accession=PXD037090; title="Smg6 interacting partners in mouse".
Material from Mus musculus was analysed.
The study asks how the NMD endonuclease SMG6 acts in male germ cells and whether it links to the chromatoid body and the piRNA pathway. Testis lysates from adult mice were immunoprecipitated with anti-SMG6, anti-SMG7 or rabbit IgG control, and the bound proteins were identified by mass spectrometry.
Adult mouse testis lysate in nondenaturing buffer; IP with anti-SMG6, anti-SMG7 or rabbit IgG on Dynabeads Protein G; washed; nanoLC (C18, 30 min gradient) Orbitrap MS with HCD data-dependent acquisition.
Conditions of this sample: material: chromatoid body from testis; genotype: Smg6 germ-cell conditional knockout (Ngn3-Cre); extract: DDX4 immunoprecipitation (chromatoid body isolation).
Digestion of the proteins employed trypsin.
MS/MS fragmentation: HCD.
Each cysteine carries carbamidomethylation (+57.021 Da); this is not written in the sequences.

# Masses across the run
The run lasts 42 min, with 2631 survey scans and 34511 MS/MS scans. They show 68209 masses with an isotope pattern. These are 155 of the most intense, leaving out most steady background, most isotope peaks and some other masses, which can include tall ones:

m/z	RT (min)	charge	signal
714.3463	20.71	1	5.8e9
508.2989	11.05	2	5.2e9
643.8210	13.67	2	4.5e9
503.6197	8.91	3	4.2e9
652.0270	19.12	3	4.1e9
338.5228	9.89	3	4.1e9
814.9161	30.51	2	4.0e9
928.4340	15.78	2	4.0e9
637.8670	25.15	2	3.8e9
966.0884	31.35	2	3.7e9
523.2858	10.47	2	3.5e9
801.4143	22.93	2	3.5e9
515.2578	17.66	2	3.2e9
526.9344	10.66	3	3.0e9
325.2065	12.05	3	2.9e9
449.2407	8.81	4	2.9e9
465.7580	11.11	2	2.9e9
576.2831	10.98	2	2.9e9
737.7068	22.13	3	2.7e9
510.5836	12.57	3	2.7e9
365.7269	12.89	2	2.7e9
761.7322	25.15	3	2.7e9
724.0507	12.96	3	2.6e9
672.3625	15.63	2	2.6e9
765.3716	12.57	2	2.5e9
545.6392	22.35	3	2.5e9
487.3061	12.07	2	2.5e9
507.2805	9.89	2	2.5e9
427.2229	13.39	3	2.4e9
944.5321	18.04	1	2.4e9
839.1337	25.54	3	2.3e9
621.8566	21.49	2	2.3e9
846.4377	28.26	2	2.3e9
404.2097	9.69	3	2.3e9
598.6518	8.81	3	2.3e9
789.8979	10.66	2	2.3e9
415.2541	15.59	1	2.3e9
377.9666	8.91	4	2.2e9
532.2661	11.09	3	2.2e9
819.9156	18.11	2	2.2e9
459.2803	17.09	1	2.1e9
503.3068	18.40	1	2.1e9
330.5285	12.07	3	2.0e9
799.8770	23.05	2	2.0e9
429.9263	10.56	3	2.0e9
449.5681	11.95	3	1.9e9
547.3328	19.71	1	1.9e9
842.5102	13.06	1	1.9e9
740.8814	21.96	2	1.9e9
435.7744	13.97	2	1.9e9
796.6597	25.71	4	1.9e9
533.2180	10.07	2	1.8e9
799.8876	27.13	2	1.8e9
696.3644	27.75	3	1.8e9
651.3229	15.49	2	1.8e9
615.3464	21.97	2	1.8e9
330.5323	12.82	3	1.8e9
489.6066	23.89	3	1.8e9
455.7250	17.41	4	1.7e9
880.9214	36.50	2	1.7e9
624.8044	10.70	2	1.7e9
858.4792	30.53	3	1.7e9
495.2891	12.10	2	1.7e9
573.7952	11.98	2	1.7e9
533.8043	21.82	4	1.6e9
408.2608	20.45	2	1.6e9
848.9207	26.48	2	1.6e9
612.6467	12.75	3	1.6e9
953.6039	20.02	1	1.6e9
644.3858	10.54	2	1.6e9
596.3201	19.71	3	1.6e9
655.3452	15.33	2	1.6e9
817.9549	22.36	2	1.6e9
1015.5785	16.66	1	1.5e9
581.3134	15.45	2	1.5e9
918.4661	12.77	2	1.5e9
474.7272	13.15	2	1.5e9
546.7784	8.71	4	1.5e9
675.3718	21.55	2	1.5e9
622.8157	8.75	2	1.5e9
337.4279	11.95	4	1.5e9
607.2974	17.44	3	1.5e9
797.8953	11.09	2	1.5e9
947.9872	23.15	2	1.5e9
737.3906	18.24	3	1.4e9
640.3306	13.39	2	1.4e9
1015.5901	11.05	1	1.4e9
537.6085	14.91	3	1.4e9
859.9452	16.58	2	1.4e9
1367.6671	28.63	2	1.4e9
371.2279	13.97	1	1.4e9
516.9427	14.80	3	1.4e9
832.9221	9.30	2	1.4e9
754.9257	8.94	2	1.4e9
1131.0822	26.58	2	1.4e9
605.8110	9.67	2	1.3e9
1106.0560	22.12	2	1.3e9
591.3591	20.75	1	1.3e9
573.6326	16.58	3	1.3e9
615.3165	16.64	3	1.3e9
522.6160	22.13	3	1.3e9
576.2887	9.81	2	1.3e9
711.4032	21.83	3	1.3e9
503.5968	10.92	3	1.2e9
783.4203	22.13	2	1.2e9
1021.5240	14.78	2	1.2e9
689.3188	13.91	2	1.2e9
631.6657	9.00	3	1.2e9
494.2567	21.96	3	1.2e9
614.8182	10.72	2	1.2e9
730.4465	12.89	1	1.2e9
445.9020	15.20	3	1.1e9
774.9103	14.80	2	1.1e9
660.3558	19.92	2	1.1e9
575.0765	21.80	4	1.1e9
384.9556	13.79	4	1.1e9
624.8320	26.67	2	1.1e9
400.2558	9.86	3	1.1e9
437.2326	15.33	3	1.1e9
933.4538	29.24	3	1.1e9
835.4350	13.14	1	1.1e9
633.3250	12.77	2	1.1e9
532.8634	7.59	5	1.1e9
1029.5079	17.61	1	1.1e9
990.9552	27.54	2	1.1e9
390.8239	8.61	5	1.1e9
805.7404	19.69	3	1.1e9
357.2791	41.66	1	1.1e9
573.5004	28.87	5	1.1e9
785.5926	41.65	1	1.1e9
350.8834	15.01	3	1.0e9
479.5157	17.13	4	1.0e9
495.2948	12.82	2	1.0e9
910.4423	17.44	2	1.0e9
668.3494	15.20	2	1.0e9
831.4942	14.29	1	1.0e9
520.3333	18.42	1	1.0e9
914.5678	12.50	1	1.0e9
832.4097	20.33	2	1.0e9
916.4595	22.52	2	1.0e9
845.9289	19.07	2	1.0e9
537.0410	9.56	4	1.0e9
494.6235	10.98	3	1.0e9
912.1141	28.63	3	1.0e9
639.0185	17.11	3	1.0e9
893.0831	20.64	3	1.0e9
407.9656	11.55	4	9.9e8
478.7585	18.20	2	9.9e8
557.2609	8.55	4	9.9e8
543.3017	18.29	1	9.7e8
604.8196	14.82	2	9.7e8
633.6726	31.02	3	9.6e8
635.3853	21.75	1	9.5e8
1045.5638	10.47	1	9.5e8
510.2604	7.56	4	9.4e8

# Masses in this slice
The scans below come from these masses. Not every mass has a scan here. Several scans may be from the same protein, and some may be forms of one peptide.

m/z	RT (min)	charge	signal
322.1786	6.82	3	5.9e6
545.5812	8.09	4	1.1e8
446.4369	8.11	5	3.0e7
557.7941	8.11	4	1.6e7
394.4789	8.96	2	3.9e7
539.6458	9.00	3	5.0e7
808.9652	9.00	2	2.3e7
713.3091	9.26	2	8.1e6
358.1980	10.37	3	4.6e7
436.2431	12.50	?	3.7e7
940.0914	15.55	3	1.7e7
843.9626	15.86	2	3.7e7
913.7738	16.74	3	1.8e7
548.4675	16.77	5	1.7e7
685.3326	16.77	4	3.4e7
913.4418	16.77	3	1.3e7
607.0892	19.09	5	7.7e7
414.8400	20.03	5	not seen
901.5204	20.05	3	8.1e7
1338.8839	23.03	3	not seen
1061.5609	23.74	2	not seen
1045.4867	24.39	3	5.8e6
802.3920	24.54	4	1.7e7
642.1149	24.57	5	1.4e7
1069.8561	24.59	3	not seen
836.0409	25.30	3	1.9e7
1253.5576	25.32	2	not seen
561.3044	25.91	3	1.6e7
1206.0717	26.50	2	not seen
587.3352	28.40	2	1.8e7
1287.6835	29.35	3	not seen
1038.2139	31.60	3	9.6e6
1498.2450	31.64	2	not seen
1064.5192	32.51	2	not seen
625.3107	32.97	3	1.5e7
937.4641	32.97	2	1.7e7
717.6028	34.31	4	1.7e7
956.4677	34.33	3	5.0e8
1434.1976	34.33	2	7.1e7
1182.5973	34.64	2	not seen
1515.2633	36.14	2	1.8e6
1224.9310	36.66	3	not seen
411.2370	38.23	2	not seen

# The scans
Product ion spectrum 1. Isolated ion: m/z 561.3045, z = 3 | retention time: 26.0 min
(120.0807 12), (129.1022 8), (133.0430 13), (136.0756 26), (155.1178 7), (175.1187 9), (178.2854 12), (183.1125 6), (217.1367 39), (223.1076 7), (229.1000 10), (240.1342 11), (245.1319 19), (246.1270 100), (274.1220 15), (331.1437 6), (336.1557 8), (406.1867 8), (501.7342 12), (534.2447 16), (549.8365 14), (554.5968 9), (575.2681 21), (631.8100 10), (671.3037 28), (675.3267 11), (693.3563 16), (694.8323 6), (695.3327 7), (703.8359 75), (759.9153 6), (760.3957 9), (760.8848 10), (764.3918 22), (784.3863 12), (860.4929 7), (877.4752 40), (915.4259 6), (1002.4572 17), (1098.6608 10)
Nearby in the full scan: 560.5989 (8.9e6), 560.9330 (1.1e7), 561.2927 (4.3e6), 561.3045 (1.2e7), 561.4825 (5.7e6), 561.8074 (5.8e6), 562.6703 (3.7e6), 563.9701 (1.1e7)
Fragment annotation: immonium Y 136.0756; y9++ 549.8365; immonium F 120.0807; y9 1098.6608; y1-H2O 129.1022; a2 223.1076; y13++ 759.9153
What it could be:
1. YSDFAPSLLQVWKK (60%)
From: Regulator of nonsense transcripts 2 (Upf2, A2AT37), if the peptide is right
Likely co-fragmented peptide: CLGSLFSMLHQACR (3+), giving y1 175.1187; b2 274.1220; b3 331.1437; y3 406.1867; y4 534.2447; y5 671.3037; y6 784.3863; y7 915.4259; y8 1002.4572

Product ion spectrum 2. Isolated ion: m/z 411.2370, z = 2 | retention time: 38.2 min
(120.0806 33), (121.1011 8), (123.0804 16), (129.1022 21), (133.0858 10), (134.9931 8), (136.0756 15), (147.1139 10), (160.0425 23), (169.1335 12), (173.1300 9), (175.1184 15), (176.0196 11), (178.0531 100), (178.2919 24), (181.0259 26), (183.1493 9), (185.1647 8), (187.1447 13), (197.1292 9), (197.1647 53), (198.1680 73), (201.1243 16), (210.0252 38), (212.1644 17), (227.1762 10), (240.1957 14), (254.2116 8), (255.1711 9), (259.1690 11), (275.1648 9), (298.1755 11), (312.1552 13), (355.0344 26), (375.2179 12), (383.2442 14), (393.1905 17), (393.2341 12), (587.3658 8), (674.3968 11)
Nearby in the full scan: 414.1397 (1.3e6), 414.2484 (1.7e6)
Fragment annotation: none made
What it could be: unassigned

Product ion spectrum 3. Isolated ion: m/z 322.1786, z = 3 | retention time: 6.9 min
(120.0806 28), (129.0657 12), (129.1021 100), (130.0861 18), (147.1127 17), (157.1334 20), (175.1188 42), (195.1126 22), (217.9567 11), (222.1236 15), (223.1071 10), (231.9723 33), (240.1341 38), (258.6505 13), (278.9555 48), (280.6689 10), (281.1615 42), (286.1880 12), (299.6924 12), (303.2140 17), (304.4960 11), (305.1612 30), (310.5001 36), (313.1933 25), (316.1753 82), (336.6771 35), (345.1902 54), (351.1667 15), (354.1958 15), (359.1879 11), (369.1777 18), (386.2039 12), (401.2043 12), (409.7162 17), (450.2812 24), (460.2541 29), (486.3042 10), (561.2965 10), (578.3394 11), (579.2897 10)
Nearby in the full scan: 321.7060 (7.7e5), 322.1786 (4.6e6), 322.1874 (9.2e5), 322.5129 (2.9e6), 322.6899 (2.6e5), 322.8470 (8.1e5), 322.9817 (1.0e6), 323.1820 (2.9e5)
Fragment annotation: y1-H2O 129.1021; parent-H2O+++ 316.1753; y5-H2O++ 345.1902; y4-NH3++ 281.1615; b2-H2O 240.1341; immonium F 120.0806; y3 450.2812; y1-NH3 130.0861; b3-H2O 369.1777; b6++ 409.7162; y1 147.1127; y2 303.2140; y5++ 354.1958; y2-NH3 286.1880; internal KEQ 386.2039; y4 578.3394; a3 359.1879
What it could be:
1. EKEQFRK (99%)
From: Heterogeneous nuclear ribonucleoproteins A2/B1 (Hnrnpa2b1, O88569)

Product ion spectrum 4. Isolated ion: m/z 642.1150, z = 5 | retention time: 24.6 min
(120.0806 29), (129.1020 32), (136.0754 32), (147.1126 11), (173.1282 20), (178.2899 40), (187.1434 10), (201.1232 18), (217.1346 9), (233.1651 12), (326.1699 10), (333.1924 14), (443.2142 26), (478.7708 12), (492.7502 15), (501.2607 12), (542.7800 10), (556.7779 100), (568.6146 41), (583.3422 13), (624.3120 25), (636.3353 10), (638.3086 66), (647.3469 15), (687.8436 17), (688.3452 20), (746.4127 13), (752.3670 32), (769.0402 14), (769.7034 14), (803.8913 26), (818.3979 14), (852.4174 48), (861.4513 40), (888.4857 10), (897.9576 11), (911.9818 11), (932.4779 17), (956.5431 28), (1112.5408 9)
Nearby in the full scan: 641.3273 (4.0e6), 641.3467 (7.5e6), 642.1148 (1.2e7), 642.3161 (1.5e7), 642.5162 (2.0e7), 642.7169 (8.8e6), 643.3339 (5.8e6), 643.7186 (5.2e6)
Fragment annotation: b9++ 556.7779; b10++ 638.3086; y15++ 852.4174; y15+++ 568.6146; y7 861.4513; immonium Y 136.0754; y1-H2O 129.1020; b12++ 752.3670; immonium F 120.0806; b7++ 443.2142; y14++ 803.8913; y11++ 624.3120; b11++ M+1 688.3452; internal SI-CO 173.1282; internal SI 201.1232; b11++ 687.8436; y8 932.4779; b8++ 492.7502; y5 647.3469; y2 333.1924; y6 746.4127; y1 147.1126; internal VEP 326.1699; b9 1112.5408
What it could be:
1. LRESFHDVQYVEPPFDDSIADVGKEWK (99%)
From: Dynein light chain Tctex-type protein 2 (Dynlt2, P11985)

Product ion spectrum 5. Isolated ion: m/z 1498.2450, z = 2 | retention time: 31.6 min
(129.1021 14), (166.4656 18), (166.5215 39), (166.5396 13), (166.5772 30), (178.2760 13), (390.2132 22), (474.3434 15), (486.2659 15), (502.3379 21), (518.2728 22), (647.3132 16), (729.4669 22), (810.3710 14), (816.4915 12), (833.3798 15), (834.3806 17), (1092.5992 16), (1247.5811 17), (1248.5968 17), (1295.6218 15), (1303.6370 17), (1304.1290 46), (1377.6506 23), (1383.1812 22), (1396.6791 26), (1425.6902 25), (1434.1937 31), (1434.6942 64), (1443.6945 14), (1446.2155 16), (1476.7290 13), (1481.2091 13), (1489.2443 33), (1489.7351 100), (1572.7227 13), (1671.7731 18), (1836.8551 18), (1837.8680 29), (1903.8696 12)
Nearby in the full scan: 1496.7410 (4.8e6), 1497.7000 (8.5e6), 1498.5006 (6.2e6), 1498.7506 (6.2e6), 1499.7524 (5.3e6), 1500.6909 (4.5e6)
Fragment annotation: parent-NH3++ 1489.7351; y24++ M+1 1434.6942; y22++ 1304.1290; parent-H2O++ 1489.2443; y24++ 1434.1937; b23++ 1396.6791; y11-H2O 1425.6902; y23++ 1377.6506; b7 729.4669; y4 518.2728; y3 390.2132; b4 502.3379; y21++ 1247.5811; b22++ 1303.6370; b10 1092.5992; y5 647.3132; y22-NH3++ 1295.6218; internal ESLR 486.2659; a4 474.3434; y11 1443.6945; y1-H2O 129.1021; y6 810.3710; y12 1572.7227; y15 1903.8696; b8 816.4915
What it could be:
1. KLFIGGLSFETTEESLRNYYEQWGK (99%)
From: Heterogeneous nuclear ribonucleoproteins A2/B1 (Hnrnpa2b1, O88569)

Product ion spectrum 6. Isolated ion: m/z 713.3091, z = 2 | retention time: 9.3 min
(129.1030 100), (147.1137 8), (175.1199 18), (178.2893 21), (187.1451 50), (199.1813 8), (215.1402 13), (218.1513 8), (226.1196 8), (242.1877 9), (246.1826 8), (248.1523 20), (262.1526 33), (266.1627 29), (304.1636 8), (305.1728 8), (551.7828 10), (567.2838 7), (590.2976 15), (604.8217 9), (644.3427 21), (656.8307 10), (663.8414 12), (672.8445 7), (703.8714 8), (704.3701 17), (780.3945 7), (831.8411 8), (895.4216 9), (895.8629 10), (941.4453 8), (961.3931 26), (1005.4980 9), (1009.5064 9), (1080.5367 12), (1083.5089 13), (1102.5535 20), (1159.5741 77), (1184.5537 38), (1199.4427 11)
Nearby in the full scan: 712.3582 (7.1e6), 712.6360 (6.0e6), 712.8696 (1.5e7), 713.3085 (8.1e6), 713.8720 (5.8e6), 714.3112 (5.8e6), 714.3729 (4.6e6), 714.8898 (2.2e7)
Fragment annotation: y1 175.1199; y10 1199.4427; a2 199.1813
What it could be:
1. LLSESCQESCGR (60%)
From: Speriolin-like protein (Spatc1l, Q9D9W0), if the peptide is right

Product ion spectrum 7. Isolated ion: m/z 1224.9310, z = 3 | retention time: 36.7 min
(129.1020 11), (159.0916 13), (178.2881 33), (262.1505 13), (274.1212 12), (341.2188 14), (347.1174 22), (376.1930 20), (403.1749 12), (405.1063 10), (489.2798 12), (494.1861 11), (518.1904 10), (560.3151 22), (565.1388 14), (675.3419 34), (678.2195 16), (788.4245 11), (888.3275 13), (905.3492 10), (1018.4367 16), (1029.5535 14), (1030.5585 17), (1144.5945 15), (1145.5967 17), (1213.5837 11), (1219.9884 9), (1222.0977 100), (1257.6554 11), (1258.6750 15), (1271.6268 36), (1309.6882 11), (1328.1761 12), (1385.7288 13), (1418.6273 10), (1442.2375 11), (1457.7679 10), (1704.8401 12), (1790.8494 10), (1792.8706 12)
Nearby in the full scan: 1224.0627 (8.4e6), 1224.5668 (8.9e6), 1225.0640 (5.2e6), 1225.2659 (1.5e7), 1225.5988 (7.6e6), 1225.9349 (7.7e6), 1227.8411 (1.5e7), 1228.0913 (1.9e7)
Fragment annotation: y21++ 1222.0977; y22++ 1271.6268; b5 678.2195; b8 1018.4367; internal CCDE 565.1388; internal LNL 341.2188; b7-NH3 888.3275; immonium W 159.0916; b2 274.1212; y23++ 1328.1761; y1-H2O 129.1020; y21-NH3++ 1213.5837; internal CDE 405.1063; internal CDEL 518.1904; b7 905.3492
What it could be:
1. ICCDELNLLVPFCNAETDKATTLQWTTAFLK (60%)
From: Tcfl5 protein (Tcfl5, Q32NY8), if the peptide is right
Likely co-fragmented peptide: WCFYSSCAQLDQLIDALNSR (2+), giving y2 262.1505; b2 347.1174; y3 376.1930; y4 489.2798; b3 494.1861; y5 560.3151; y6 675.3419; y7 788.4245; y10 1144.5945; y12 1385.7288

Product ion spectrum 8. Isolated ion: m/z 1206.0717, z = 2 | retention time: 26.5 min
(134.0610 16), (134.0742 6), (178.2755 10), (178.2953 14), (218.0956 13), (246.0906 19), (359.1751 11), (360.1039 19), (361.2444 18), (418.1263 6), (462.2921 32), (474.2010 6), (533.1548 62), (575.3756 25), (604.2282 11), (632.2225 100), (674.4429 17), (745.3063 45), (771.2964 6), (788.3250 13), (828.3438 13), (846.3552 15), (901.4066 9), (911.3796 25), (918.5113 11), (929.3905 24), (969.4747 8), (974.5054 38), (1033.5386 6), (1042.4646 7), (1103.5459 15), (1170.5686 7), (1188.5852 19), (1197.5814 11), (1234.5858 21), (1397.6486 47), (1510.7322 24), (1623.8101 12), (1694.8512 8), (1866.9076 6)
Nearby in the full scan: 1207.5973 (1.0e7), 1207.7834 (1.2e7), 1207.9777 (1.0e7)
Fragment annotation: y11 1397.6486; y8 974.5054; y12 1510.7322; y10 1234.5858; b2 246.0906; y9 1103.5459; a2 218.0956; b8 788.3250; y13 1623.8101; b3 359.1751; b9 901.4066; y14 1694.8512; y17++ 969.4747; y16 1866.9076; b8-NH3 771.2964; b4 474.2010
What it could be:
1. NMIDAGDALIYMEPEKQVMSR (99%)
From: Leucine--tRNA ligase, cytoplasmic (Lars1, Q8BMJ2)

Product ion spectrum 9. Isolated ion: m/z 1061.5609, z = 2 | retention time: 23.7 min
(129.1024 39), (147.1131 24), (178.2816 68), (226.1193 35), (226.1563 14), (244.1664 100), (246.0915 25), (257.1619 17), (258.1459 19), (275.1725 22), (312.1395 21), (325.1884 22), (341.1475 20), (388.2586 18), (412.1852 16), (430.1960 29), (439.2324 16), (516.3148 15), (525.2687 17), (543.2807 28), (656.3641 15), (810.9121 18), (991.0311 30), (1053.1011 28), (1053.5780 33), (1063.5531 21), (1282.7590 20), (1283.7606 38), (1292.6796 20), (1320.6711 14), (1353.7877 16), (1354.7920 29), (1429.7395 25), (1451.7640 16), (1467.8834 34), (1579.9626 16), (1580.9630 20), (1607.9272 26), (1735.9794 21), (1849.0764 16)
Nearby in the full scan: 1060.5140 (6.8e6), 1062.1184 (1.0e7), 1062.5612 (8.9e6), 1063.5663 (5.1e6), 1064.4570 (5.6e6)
Fragment annotation: y2 244.1664; y1-H2O 129.1024; y1 147.1131; y2-H2O 226.1563
What it could be:
1. AAPQVNIHGLFTNSPMTVPK (60%)
From: Isoform 2 of Spermatogenesis-associated protein 24 (Spata24, Q6P926-2), if the peptide is right
Likely co-fragmented peptide: ETQALILAPTRELAVQIQK (2+), giving y2 275.1725; y3 388.2586; b4 430.1960; y4 516.3148; b5 543.2807; b6 656.3641; y12 1353.7877; y14 1579.9626

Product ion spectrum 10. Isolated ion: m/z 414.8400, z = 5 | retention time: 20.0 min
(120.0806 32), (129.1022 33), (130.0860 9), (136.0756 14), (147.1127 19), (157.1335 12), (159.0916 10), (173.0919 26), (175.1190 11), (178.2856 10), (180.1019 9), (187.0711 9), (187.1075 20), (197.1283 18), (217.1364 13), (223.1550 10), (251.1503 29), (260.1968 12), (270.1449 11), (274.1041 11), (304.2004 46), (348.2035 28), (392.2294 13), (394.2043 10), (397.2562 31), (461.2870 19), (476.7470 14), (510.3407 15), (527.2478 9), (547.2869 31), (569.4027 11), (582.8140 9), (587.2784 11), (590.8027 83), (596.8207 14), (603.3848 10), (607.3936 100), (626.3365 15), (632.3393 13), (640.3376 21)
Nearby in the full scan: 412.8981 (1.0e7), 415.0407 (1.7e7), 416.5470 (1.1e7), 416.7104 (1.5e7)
Fragment annotation: y5 607.3936; b11++ 590.8027; y5++ 304.2004; y1-H2O 129.1022; y3 397.2562; internal LH 251.1503; internal PLH 348.2035; b12++ 640.3376; internal SV 187.1075; internal IPLH 461.2870; y1 147.1127; y4 510.3407; b9++ 476.7470; y2 260.1968; b3 274.1041; internal LH-CO 223.1550; b11+++ 394.2043; internal GE 187.0711; y1-NH3 130.0860
What it could be:
1. SGESVKVHQLDVAIPLHLK (99%)
From: Regulator of nonsense transcripts 2 (Upf2, A2AT37)

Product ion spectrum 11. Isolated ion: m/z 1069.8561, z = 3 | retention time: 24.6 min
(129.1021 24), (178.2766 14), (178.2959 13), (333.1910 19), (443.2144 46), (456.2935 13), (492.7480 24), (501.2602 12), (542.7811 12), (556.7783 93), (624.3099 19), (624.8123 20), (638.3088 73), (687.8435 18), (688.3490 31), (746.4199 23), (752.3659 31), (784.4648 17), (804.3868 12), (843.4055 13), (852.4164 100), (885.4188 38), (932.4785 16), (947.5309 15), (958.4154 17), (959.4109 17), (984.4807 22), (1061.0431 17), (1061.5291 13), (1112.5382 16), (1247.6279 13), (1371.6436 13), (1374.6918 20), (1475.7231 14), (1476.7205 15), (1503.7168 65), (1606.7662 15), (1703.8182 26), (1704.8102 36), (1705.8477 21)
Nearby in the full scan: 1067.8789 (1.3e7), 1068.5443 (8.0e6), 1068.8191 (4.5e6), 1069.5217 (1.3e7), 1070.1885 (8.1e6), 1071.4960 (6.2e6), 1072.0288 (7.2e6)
Fragment annotation: y15++ 852.4164; b9++ 556.7783; b10++ 638.3088; b12 1503.7168; b7++ 443.2144; b7 885.4188; y15 M+1 1704.8102; b11++ M+1 688.3490; b12++ 752.3659; y15 1703.8182; b8++ 492.7480; y1-H2O 129.1021; y6 746.4199; b8 984.4807; b11 1374.6918; y11++ M+1 624.8123; y11++ 624.3099; y2 333.1910; b11++ 687.8435; y8 932.4785; b9 1112.5382; a12 M+1 1476.7205; y14 1606.7662; a12 1475.7231; y11 1247.6279; y15-H2O++ 843.4055
What it could be:
1. LRESFHDVQYVEPPFDDSIADVGKEWK picked at isotope +1 (90%)
From: Dynein light chain Tctex-type protein 2 (Dynlt2, P11985)

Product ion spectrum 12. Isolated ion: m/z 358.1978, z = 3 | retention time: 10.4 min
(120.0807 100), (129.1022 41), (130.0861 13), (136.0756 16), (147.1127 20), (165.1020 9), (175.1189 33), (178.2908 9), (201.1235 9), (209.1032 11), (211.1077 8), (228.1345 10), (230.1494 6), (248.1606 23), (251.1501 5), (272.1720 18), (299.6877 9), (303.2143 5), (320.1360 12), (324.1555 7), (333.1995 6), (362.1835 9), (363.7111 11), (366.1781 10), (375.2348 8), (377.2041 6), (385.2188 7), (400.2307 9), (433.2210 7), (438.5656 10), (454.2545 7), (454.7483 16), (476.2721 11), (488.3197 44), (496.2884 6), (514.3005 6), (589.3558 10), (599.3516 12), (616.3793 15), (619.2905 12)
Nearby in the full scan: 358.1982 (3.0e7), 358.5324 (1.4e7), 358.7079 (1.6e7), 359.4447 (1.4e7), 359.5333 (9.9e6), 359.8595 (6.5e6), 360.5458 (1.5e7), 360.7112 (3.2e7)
Fragment annotation: immonium F 120.0807; y1-H2O 129.1022; y2 248.1606; y1 147.1127; y8-NH3++ 454.7483; y1-NH3 130.0861; y6++ 363.7111; y4 476.2721; y5 589.3558; y8-H2O++ 454.2545; y3 377.2041; y2-H2O 230.1494
What it could be:
1. FQAHLVETK (99%)
From: Dynein light chain Tctex-type protein 2 (Dynlt2, P11985)

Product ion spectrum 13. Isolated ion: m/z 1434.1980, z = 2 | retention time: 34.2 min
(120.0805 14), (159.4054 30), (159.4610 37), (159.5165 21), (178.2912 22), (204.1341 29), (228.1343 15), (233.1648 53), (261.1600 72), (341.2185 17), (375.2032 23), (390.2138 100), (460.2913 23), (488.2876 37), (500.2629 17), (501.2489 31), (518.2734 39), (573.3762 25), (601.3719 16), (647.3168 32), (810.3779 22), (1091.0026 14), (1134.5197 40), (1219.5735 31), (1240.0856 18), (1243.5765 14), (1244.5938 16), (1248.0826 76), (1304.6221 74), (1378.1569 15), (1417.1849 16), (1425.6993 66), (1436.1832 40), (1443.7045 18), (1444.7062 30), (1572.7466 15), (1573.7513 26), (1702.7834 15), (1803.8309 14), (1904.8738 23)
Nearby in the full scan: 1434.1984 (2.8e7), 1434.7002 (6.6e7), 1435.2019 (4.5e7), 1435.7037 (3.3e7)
Relative to scan 5, this peptide measures about 128.09 Da lighter. Shared peaks include scan 5's y3, y4, y5, y6, y11 and y12. Shifted by that mass: scan 5's b7 to 601.3719 (b6 here).
Fragment annotation: y3 390.2138; b2 261.1600; parent-NH3++ 1425.6993; a2 233.1648; y4 518.2734; b5 488.2876; y5 647.3168; y4-NH3 501.2489; y11 M+1 1444.7062; y2 204.1341; y12 M+1 1573.7513; a6 573.3762; a5 460.2913; internal FIGG 375.2032; y6 810.3779; y11 1443.7045; internal IGGL 341.2185; y4-H2O 500.2629; b6 601.3719; internal IGG 228.1343; y12 1572.7466; y9 1243.5765; immonium F 120.0805
What it could be:
1. LFIGGLSFETTEESLRNYYEQWGK (90%)
From: Heterogeneous nuclear ribonucleoproteins A2/B1 (Hnrnpa2b1, O88569)

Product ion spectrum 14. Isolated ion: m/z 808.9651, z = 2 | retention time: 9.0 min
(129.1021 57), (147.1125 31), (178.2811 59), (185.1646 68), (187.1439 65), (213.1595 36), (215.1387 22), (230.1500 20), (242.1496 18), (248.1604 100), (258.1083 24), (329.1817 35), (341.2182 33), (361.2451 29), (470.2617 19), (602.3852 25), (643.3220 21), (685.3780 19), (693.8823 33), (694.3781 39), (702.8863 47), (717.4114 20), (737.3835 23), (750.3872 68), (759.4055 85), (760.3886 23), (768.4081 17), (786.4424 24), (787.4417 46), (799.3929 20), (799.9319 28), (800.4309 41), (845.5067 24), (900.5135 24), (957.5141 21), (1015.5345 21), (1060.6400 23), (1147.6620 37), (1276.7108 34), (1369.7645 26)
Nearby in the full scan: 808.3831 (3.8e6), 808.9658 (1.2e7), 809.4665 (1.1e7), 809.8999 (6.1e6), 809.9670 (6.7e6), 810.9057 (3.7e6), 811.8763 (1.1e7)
Fragment annotation: y2 248.1604; a2 185.1646; internal IT-CO 187.1439; y1-H2O 129.1021; y12++ 702.8863; y12-NH3++ 694.3781; y10 1147.6620; b2 213.1595; y11 1276.7108; b3 341.2182; y12-H2O++ 693.8823; y1 147.1125; y3 361.2451; b12 1369.7645; y5 602.3852; internal QE 258.1083; y7 845.5067; b8 900.5135; y9 1060.6400; internal IT 215.1387; b9 1015.5345; y6 717.4114; y2-H2O 230.1500; b4 470.2617; internal LQ 242.1496
What it could be:
1. VLQESSKKDQLITK (99%)
From: Isoform 2 of Spermatogenesis-associated protein 24 (Spata24, Q6P926-2) (or a close relative)

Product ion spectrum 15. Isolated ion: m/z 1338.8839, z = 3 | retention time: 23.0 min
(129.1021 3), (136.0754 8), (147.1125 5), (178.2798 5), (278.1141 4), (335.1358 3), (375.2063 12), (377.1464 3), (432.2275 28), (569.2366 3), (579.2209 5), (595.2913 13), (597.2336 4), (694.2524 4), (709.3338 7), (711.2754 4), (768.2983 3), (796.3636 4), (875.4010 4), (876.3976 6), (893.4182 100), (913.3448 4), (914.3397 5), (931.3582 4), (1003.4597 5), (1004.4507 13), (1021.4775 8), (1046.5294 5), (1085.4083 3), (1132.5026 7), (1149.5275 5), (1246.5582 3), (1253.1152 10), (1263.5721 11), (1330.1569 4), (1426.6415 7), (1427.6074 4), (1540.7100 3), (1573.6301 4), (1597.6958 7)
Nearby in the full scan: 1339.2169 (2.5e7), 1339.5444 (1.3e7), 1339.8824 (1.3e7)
Fragment annotation: y8 893.4182; y4 432.2275; y9-NH3 1004.4507; y5 595.2913; y3 375.2063; y11 1263.5721; immonium Y 136.0754; y9 1021.4775; y6 709.3338; y14 1597.6958; y10-NH3 1132.5026; y12 1426.6415; y8-NH3 876.3976; y10 1149.5275; b6-H2O 579.2209; y9-H2O 1003.4597; b9-NH3 914.3397; y1 147.1125; b6 597.2336; y7 796.3636; b9-H2O 913.3448; b7 711.2754; b7-NH3 694.2524; internal YN 278.1141; b9 931.3582; y8-H2O 875.4010; b8 768.2983; internal GYN 335.1358; b4 377.1464; b12-NH3 1085.4083; y11-NH3 1246.5582; y1-H2O 129.1021; a6 569.2366
What it could be:
1. GFGDGYNGYGGGPGGNYGSGSYNDFGNYNQQPSNYGPMK (90%)
From: a variant or close relative of Heterogeneous nuclear ribonucleoproteins A2/B1 (Hnrnpa2b1, O88569)

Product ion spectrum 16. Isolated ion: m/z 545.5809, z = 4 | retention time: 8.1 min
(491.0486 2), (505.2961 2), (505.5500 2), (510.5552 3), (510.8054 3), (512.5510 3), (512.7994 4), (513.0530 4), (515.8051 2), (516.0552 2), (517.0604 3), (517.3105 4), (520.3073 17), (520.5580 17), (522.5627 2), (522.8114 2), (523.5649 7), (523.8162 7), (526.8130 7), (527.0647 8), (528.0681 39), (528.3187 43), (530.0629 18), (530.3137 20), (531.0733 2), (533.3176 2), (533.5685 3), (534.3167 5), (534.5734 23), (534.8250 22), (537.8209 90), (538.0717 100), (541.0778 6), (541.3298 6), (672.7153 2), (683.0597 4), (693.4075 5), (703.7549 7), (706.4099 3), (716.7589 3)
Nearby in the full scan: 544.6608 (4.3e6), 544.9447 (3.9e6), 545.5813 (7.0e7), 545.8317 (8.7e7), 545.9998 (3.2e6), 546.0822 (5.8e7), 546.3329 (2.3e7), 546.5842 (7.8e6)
Fragment annotation: none made
What it could be: unknown

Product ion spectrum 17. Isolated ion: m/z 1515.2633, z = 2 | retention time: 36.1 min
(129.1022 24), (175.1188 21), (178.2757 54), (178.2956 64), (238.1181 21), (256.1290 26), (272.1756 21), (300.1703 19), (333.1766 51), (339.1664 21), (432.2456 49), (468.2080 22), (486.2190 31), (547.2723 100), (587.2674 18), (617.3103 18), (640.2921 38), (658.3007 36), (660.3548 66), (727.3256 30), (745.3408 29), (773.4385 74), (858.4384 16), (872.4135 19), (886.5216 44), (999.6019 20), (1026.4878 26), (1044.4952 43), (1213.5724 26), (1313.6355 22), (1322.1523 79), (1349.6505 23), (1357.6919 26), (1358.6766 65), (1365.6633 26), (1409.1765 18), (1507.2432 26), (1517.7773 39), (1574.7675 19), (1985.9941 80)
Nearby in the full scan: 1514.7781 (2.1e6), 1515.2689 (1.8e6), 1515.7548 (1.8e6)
Fragment annotation: y5 547.2723; y17 1985.9941; y24++ 1322.1523; y7 773.4385; y6 660.3548; y3 333.1766; y4 432.2456; y8 886.5216; b10 1044.4952; y13 1517.7773; internal PGTTE 486.2190; b10-H2O 1026.4878; y25++ 1365.6633; internal PGT 256.1290; y1-H2O 129.1022; y24-NH3++ 1313.6355; a2 272.1756; internal PGT-H2O 238.1181; y9 999.6019; b8 872.4135; b2 300.1703; internal PGTTET 587.2674
What it could be:
1. WISPGTTETAPEEICQETLLLIDVGEK (90%)
From: Ly6/PLAUR domain containing 11 (Lypd11, A0A0U1RNJ8)

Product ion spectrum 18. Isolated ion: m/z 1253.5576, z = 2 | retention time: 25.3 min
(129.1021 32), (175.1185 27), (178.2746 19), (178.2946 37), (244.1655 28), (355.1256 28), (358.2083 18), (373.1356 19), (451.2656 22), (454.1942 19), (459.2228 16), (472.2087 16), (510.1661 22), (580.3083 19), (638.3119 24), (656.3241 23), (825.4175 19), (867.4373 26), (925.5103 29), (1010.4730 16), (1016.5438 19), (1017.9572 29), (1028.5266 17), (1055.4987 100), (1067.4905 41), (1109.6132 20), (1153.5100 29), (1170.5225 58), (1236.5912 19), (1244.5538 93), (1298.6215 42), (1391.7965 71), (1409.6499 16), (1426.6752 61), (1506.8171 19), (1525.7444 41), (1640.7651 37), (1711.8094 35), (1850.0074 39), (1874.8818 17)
Fragment annotation: y9 1055.4987; parent-H2O++ 1244.5538; y12 1426.6752; y10 1170.5225; y11 1298.6215; y18++ 1067.4905; y13 1525.7444; y14 1640.7651; y15 1711.8094; y17++ 1017.9572; y20++ 1153.5100; b4-H2O 355.1256; y1 175.1185; y7 867.4373; y3 451.2656; internal CYAD 510.1661; b5-H2O 454.1942; b4 373.1356; y4 580.3083; y16 1874.8818; y12-NH3 1409.6499
What it could be:
1. EAGDVCYADVQKDGMGMVEYLR (99%)
From: Serine/arginine-rich splicing factor 9 (Srsf9, Q9D0B0)

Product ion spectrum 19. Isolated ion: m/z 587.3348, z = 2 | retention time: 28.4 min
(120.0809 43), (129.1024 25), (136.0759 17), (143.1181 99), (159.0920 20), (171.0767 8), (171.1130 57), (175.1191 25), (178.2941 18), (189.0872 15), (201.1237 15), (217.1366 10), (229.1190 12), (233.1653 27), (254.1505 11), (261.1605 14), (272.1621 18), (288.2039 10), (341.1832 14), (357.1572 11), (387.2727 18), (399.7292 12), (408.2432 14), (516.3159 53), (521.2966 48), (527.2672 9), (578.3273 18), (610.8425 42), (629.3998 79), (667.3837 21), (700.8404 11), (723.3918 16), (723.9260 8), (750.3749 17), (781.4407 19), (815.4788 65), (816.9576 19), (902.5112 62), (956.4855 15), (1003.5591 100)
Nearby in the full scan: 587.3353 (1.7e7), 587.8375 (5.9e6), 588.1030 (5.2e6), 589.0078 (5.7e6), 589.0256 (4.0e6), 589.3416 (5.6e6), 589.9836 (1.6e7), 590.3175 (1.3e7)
Fragment annotation: y8 1003.5591; a2 143.1181; y5 629.3998; y6 815.4788; y7 902.5112; b2 171.1130; y4 516.3159; y1 175.1191; immonium W 159.0920; parent-H2O++ 578.3273; b3 272.1621; y3 387.2727; internal TS 189.0872; internal VT 201.1237; y6++ 408.2432; b4-H2O 341.1832; y6-NH3++ 399.7292; internal EV 229.1190; b3-H2O 254.1505; y2 288.2039; b5-H2O 527.2672; internal TS-H2O 171.0767
What it could be:
1. AVTSWLEVLR (99%)
From: Protein DPCD (Dpcd, Q8BPA8)

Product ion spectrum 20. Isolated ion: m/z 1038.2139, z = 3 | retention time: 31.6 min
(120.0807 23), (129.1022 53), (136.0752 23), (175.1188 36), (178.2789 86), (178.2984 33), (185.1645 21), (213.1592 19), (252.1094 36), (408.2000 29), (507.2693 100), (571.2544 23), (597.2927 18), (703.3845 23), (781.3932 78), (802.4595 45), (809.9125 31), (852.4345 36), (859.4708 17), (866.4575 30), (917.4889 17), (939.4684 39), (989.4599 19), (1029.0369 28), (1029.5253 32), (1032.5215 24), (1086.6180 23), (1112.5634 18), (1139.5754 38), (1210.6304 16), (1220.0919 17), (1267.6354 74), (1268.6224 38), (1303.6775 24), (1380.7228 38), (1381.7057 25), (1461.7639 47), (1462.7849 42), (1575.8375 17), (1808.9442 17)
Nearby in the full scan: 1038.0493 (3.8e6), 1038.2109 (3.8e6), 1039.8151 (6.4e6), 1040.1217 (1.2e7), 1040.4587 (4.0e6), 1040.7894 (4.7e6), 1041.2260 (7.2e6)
Fragment annotation: b5 507.2693; y6 781.3932; y12 1267.6354; y1-H2O 129.1022; b8 802.4595; y8 939.4684; y10 1139.5754; y13 1380.7228; b2 252.1094; y7 852.4345; b15++ 809.9125; b16++ 866.4575; b4 408.2000; y4 571.2544; immonium Y 136.0752; b7 703.3845; y11-NH3++ 597.2927; y17 1808.9442; y11 1210.6304
What it could be:
1. HNGVVPVVKELMGEEILGASLSAPLTCYK picked at isotope +1 (99%)
From: Leucine--tRNA ligase, cytoplasmic (Lars1, Q8BMJ2)

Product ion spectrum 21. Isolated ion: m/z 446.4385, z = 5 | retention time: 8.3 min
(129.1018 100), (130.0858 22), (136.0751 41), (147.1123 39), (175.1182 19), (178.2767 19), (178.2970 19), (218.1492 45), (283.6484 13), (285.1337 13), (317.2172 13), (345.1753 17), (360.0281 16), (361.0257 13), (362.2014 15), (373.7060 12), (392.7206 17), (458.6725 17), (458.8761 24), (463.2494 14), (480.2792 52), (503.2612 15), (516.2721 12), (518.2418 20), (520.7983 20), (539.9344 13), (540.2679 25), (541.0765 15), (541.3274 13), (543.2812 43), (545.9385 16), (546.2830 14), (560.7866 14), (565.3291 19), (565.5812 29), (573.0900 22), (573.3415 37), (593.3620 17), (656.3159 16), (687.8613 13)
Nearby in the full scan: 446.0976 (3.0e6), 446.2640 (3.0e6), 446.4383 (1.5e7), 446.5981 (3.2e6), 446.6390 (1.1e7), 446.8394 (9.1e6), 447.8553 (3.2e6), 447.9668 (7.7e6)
Fragment annotation: y1-H2O 129.1018; y4 480.2792; y2 218.1492; y14+++ 543.2812; immonium Y 136.0751; y1 147.1123; y1-NH3 130.0858; b3 345.1753; y5 593.3620; b14+++ 545.9385; y4-NH3 463.2494; y3 317.2172; b12++ 687.8613
What it could be:
1. KTDKQPAQRPSHCTIYVAK (90%)
From: Leucine--tRNA ligase, cytoplasmic (Lars1, Q8BMJ2)

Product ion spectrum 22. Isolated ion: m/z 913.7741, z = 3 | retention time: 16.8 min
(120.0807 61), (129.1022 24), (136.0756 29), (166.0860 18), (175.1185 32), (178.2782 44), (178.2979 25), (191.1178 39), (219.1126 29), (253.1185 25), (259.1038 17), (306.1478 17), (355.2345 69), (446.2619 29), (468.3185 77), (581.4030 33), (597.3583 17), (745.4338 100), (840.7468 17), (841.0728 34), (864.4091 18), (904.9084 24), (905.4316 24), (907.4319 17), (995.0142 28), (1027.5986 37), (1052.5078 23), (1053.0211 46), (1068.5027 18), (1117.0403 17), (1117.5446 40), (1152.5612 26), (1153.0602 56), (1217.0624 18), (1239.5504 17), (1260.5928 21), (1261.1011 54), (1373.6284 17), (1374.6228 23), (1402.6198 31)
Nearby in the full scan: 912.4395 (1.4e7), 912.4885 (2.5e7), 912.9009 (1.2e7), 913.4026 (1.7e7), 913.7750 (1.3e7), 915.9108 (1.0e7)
Fragment annotation: y6 745.4338; immonium F 120.0807; y19++ M+1 1153.0602; y21++ M+1 1261.1011; y18++ M+1 1117.5446; a2 191.1178; y9 1027.5986; y1 175.1185; b2 219.1126; y16++ 995.0142; y19++ 1152.5612; y17++ 1052.5078; b12-NH3 1374.6228; y21++ 1260.5928; y22+++ 864.4091; y20++ 1217.0624; y18++ 1117.0403; b12-H2O 1373.6284; parent-H2O+++ 907.4319; b3 306.1478
What it could be:
1. FASEAEDKVREECCPGKPLNVFR picked at isotope +1 (90%)
From: Leucine--tRNA ligase, cytoplasmic (Lars1, Q8BMJ2)

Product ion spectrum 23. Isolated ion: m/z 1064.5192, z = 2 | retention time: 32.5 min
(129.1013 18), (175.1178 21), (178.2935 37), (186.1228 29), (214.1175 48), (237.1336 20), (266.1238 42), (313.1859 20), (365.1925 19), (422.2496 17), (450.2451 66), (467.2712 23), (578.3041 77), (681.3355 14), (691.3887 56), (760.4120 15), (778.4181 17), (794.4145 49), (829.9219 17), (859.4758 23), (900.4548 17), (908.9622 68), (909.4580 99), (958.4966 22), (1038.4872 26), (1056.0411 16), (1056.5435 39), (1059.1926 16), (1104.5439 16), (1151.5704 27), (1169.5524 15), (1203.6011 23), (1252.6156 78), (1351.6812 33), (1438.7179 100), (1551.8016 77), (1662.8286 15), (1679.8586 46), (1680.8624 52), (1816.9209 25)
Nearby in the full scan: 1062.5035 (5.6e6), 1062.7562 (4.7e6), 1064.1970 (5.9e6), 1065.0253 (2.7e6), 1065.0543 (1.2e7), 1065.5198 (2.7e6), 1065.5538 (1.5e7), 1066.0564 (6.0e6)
Fragment annotation: none made
What it could be: no peptide assigned

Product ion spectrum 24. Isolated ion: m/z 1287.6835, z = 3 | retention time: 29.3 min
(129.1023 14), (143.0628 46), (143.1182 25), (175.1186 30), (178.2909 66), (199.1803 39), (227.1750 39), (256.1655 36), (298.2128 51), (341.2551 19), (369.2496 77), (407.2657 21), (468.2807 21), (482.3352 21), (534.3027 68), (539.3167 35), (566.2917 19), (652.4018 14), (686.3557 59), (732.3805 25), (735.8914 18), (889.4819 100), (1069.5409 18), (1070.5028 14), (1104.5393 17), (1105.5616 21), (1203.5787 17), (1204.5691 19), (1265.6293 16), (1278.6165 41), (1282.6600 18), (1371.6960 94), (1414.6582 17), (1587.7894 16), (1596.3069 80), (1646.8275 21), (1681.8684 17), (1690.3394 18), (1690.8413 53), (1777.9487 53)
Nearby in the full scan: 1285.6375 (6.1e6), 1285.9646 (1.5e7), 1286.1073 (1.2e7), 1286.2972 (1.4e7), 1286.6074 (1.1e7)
Fragment annotation: y17++ 889.4819; y13 1371.6960; y30++ 1596.3069; b4 369.2496; y13++ 686.3557; y32++ M+1 1690.8413; y17 1777.9487; b3 298.2128; a2 199.1803; b2 227.1750; internal IAA 256.1655; y1 175.1186; y7 732.3805; y31++ 1646.8275; b5 482.3352; internal PPLV 407.2657; a4 341.2551; y14++ 735.8914; y32++ 1690.3394; y20++ 1069.5409; y10 1104.5393; y30-NH3++ 1587.7894; b7-H2O 652.4018
What it could be:
1. LIAALSTPSQQVQESVASCLPPLVPAVKEDAGGMIQR (90%)
From: Stalled ribosome sensor GCN1 (Gcn1, E9PVA8)

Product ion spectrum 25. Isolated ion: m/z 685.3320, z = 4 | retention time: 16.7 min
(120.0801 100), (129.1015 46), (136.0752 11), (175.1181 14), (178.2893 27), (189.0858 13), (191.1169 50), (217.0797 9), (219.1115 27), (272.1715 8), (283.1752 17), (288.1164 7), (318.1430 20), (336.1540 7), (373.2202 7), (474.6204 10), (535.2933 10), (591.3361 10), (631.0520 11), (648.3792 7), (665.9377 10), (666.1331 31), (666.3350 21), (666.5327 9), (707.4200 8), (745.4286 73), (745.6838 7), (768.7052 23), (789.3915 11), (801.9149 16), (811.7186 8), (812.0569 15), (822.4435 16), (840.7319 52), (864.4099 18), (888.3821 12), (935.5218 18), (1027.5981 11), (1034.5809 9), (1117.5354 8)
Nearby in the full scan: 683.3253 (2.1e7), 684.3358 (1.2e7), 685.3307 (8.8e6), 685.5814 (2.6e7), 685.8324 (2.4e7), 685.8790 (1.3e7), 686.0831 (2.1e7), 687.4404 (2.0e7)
Fragment annotation: immonium F 120.0801; y6 745.4286; y21+++ 840.7319; a2 191.1169; b2 219.1115; y19+++ 768.7052; y22+++ 864.4099; internal PGK 283.1752; y20+++ M+1 812.0569; y1 175.1181; internal SE-CO 189.0858; y9 1027.5981; y4 535.2933; internal SE 217.0797; y20+++ 811.7186; internal ASE 288.1164; y5 648.3792; y6++ 373.2202
What it could be:
1. FASEAEDKVREECCPGKPLNVFR (90%)
From: Leucine--tRNA ligase, cytoplasmic (Lars1, Q8BMJ2)

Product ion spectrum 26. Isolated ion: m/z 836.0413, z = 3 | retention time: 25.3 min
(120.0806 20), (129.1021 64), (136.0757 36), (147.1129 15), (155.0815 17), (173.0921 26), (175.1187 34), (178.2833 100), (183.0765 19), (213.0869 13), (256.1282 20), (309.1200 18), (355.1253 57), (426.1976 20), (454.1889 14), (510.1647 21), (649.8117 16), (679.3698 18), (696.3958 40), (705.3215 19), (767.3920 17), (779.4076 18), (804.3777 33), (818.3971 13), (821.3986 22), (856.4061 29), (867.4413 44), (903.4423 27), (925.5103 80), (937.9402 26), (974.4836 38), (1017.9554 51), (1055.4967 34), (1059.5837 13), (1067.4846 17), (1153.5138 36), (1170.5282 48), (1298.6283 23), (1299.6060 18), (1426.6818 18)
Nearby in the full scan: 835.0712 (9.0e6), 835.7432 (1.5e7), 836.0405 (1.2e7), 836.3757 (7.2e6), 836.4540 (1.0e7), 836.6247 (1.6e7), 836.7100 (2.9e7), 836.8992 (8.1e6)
The same neutral mass as scan 18, at another charge and at about the same time. Shared peaks include scan 18's y7, y9, y10, y11, y12, y17++, y18++ and y20++.
Fragment annotation: b4-H2O 355.1253; y17++ 1017.9554; y10 1170.5282; y7 867.4413; y20++ 1153.5138; immonium Y 136.0757; y9 1055.4967; y1 175.1187; y15++ 856.4061; a2 173.0921; y16++ 937.9402; y11 1298.6283; internal CYAD 510.1647; y12-NH3++ 705.3215; b2-H2O 183.0765; y5 679.3698; y12 1426.6818; y18++ 1067.4846; y11++ 649.8117; b5-H2O 454.1889
What it could be:
1. EAGDVCYADVQKDGMGMVEYLR (99%)
From: Serine/arginine-rich splicing factor 9 (Srsf9, Q9D0B0)

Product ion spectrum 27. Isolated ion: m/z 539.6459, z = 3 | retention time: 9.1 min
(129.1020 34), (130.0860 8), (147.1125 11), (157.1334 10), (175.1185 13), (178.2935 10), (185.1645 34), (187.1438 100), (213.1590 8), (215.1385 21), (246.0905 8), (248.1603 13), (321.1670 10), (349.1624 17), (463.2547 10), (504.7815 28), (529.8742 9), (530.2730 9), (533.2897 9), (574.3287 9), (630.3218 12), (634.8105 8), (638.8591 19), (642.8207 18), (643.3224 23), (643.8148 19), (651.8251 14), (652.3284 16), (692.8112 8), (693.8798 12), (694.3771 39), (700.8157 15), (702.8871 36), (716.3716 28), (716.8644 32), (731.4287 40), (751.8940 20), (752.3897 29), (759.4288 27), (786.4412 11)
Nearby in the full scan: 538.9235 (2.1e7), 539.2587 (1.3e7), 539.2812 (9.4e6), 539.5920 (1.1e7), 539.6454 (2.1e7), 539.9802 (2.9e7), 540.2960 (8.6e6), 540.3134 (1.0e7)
Same neutral mass as scan 14, at another charge and at about the same time. The peaks in common include that scan's b2, y1, y2 and y12++.
Fragment annotation: y12-NH3++ 694.3771; y12++ 702.8871; a2 185.1645; y1-H2O 129.1020; y13++ 759.4288; y11++ 638.8591; y2 248.1603; y12-H2O++ 693.8798; y1 147.1125; y1-NH3 130.0860; b2 213.1590
What it could be:
1. VLQESSKKDQLITK (90%)
From: Isoform 2 of Spermatogenesis-associated protein 24 (Spata24, Q6P926-2) (or a close relative)

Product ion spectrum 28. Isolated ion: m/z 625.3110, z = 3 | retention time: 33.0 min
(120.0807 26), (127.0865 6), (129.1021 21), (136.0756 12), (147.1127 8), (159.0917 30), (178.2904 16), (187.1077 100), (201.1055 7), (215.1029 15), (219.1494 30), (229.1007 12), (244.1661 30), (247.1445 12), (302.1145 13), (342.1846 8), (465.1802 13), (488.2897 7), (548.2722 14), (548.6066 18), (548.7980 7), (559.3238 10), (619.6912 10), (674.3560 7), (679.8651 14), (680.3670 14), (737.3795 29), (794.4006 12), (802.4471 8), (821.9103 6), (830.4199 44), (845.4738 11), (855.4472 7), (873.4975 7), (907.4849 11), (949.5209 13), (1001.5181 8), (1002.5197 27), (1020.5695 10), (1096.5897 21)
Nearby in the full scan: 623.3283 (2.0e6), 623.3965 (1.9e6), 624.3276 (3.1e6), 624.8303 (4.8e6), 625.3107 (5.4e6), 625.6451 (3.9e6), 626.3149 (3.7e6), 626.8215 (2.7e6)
Fragment annotation: a2 187.1077; y13++ 830.4199; internal VF-CO 219.1494; immonium W 159.0917; y2 244.1661; y12++ 737.3795; immonium F 120.0807; y1-H2O 129.1021; y9 1096.5897; b2 215.1029; y11++ M+1 680.3670; y11++ 679.8651; internal WD 302.1145; internal WDY 465.1802; y8 949.5209; immonium Y 136.0756; internal VF 247.1445; y5 559.3238; internal PFP 342.1846; y7 802.4471; y1 147.1127; y9++ 548.7980; y6 674.3560; y4 488.2897; y13-NH3++ 821.9103
What it could be:
1. DVWDYVFFKDAPFPK (99%)
From: Leucine--tRNA ligase, cytoplasmic (Lars1, Q8BMJ2)

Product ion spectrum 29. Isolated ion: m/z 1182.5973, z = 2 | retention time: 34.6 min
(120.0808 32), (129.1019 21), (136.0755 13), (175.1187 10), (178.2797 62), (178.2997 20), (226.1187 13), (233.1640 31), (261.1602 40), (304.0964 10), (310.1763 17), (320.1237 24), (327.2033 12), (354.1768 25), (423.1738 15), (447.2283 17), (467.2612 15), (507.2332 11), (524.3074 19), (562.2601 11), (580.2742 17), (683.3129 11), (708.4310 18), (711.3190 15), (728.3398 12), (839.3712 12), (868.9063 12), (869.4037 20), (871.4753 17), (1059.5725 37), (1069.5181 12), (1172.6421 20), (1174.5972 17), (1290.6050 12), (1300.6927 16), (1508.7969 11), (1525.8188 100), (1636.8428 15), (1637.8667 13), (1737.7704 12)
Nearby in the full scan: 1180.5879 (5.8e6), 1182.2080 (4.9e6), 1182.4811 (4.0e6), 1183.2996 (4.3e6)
Fragment annotation: y13 1525.8188; b2 261.1602; y9 1059.5725; immonium F 120.0808; a2 233.1640; internal QPQ 354.1768; internal DGF 320.1237; y1-H2O 129.1019; y10 1172.6421; y4 524.3074; y6 708.4310; y2 310.1763; y7 871.4753; y11 1300.6927; internal PQQL 467.2612; y14-NH3 1636.8428; b6 711.3190; immonium Y 136.0755; internal QP 226.1187; b7 839.3712; b4 507.2332; y13-NH3 1508.7969; internal MDG 304.0964
What it could be:
1. FLMDGFQPQQLSTYALTLYK (99%)
From: Rab-like protein 2A (Rabl2, E9Q9D5)

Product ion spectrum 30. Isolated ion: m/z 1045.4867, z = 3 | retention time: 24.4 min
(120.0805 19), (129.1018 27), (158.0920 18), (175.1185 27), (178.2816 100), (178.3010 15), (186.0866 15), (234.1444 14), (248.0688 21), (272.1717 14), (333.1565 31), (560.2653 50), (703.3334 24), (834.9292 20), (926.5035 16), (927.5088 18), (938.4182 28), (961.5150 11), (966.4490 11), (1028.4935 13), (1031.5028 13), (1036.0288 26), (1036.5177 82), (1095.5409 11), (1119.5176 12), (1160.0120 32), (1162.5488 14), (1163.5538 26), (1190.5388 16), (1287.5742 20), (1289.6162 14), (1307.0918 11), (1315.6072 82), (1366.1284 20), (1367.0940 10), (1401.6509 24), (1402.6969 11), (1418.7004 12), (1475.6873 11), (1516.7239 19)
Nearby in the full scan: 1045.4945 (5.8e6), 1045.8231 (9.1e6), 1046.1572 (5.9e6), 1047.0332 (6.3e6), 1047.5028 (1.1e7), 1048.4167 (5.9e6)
Fragment annotation: y23++ 1315.6072; y20++ 1160.0120; b3 333.1565; y16++ 938.4182; y1 175.1185; y25++ 1401.6509; b7 703.3334; y24++ 1366.1284; immonium F 120.0805; a2 158.0920; b2 186.0866; y9 966.4490; y23-NH3++ 1307.0918
What it could be:
1. NAFATPTISLQDSCDYLDRGQPTSSFSR (90%)
From: Transcription elongation factor SPT6 (Supt6h, Q62383)

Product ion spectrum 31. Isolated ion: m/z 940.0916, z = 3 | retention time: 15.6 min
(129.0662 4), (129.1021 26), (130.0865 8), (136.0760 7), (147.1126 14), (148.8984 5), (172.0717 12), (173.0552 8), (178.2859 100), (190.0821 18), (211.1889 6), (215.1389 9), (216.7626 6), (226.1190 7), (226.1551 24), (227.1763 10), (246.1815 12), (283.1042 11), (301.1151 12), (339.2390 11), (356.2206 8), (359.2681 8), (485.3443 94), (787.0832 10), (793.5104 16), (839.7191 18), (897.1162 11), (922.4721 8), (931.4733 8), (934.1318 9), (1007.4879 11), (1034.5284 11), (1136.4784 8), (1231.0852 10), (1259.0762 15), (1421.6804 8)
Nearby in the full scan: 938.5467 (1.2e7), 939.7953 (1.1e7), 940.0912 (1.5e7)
Fragment annotation: y1-H2O 129.1021; y22+++ 839.7191; y22++ 1259.0762; y1 147.1126; b3 301.1151; y2 246.1815; y18++ 1007.4879; b3-H2O 283.1042; y3 359.2681; y1-NH3 130.0865; b2 173.0552; immonium Y 136.0760
What it could be:
1. DGQPCMDHDRQTGEGVGPQEYTLVK picked at isotope +1 (90%)
From: Leucine--tRNA ligase, cytoplasmic (Lars1, Q8BMJ2)

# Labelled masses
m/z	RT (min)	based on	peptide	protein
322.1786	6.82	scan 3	EKEQFRK	Hnrnpa2b1
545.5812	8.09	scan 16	no label	-
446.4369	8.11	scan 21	KTDKQPAQRPSHCTIYVAK	Lars1
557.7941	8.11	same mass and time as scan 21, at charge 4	KTDKQPAQRPSHCTIYVAK	Lars1
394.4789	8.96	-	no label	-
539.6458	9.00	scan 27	VLQESSKKDQLITK	Spata24 (or a close relative)
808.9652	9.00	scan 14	VLQESSKKDQLITK	Spata24 (or a close relative)
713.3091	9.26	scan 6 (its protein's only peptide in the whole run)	LLSESCQESCGR (uncertain)	Spatc1l, if the peptide is right (rests on one peptide)
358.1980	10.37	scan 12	FQAHLVETK	Dynlt2
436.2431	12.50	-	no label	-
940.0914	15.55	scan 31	DGQPCMDHDRQTGEGVGPQEYTLVK picked at isotope +1	Lars1
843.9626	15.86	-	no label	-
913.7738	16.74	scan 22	FASEAEDKVREECCPGKPLNVFR picked at isotope +1	Lars1
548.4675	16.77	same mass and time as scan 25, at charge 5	FASEAEDKVREECCPGKPLNVFR	Lars1
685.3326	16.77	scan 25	FASEAEDKVREECCPGKPLNVFR	Lars1
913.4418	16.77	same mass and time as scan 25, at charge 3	FASEAEDKVREECCPGKPLNVFR	Lars1
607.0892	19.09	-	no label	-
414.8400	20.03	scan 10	SGESVKVHQLDVAIPLHLK	Upf2
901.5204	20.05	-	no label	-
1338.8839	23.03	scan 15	GFGDGYNGYGGGPGGNYGSGSYNDFGNYNQQPSNYGPMK	a variant or close relative of Hnrnpa2b1
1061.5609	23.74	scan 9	AAPQVNIHGLFTNSPMTVPK (uncertain)	Spata24, if the peptide is right
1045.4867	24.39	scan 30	NAFATPTISLQDSCDYLDRGQPTSSFSR	Supt6h
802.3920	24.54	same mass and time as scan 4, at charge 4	LRESFHDVQYVEPPFDDSIADVGKEWK	Dynlt2
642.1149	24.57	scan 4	LRESFHDVQYVEPPFDDSIADVGKEWK	Dynlt2
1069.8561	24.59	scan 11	LRESFHDVQYVEPPFDDSIADVGKEWK picked at isotope +1	Dynlt2
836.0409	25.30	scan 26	EAGDVCYADVQKDGMGMVEYLR	Srsf9
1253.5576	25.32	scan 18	EAGDVCYADVQKDGMGMVEYLR	Srsf9
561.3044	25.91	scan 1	YSDFAPSLLQVWKK (uncertain)	Upf2, if the peptide is right
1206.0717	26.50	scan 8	NMIDAGDALIYMEPEKQVMSR	Lars1
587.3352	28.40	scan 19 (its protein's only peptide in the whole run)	AVTSWLEVLR	Dpcd (rests on one peptide)
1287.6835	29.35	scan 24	LIAALSTPSQQVQESVASCLPPLVPAVKEDAGGMIQR	Gcn1
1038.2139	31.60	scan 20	HNGVVPVVKELMGEEILGASLSAPLTCYK picked at isotope +1	Lars1
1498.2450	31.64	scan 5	KLFIGGLSFETTEESLRNYYEQWGK	Hnrnpa2b1
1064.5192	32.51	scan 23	no label	-
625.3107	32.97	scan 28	DVWDYVFFKDAPFPK	Lars1
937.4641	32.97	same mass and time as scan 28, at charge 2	DVWDYVFFKDAPFPK	Lars1
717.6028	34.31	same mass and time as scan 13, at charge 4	LFIGGLSFETTEESLRNYYEQWGK	Hnrnpa2b1
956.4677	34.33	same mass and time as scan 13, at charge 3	LFIGGLSFETTEESLRNYYEQWGK	Hnrnpa2b1
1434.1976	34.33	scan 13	LFIGGLSFETTEESLRNYYEQWGK	Hnrnpa2b1
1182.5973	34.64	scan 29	FLMDGFQPQQLSTYALTLYK	Rabl2
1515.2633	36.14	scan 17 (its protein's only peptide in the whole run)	WISPGTTETAPEEICQETLLLIDVGEK	Lypd11 (rests on one peptide)
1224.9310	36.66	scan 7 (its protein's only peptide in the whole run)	ICCDELNLLVPFCNAETDKATTLQWTTAFLK (uncertain)	Tcfl5, if the peptide is right (rests on one peptide)
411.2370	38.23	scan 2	no label	-

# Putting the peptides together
- Scans 3, 5, 13 and 15: 4 peptides of Heterogeneous nuclear ribonucleoproteins A2/B1 (Hnrnpa2b1, O88569) or of its close relatives.
- Scans 4, 11 and 12: 2 peptides of Dynein light chain Tctex-type protein 2 (Dynlt2, P11985). These scans cover residues 43-69 and 89-97 of its 191 residues.
- Scans 8, 20, 21, 22, 25, 28 and 31: 6 peptides of Leucine--tRNA ligase, cytoplasmic (Lars1, Q8BMJ2). These scans cover residues 246-270, 344-372, 499-519, 635-649, 926-944 and 1042-1064 of its 1178 residues.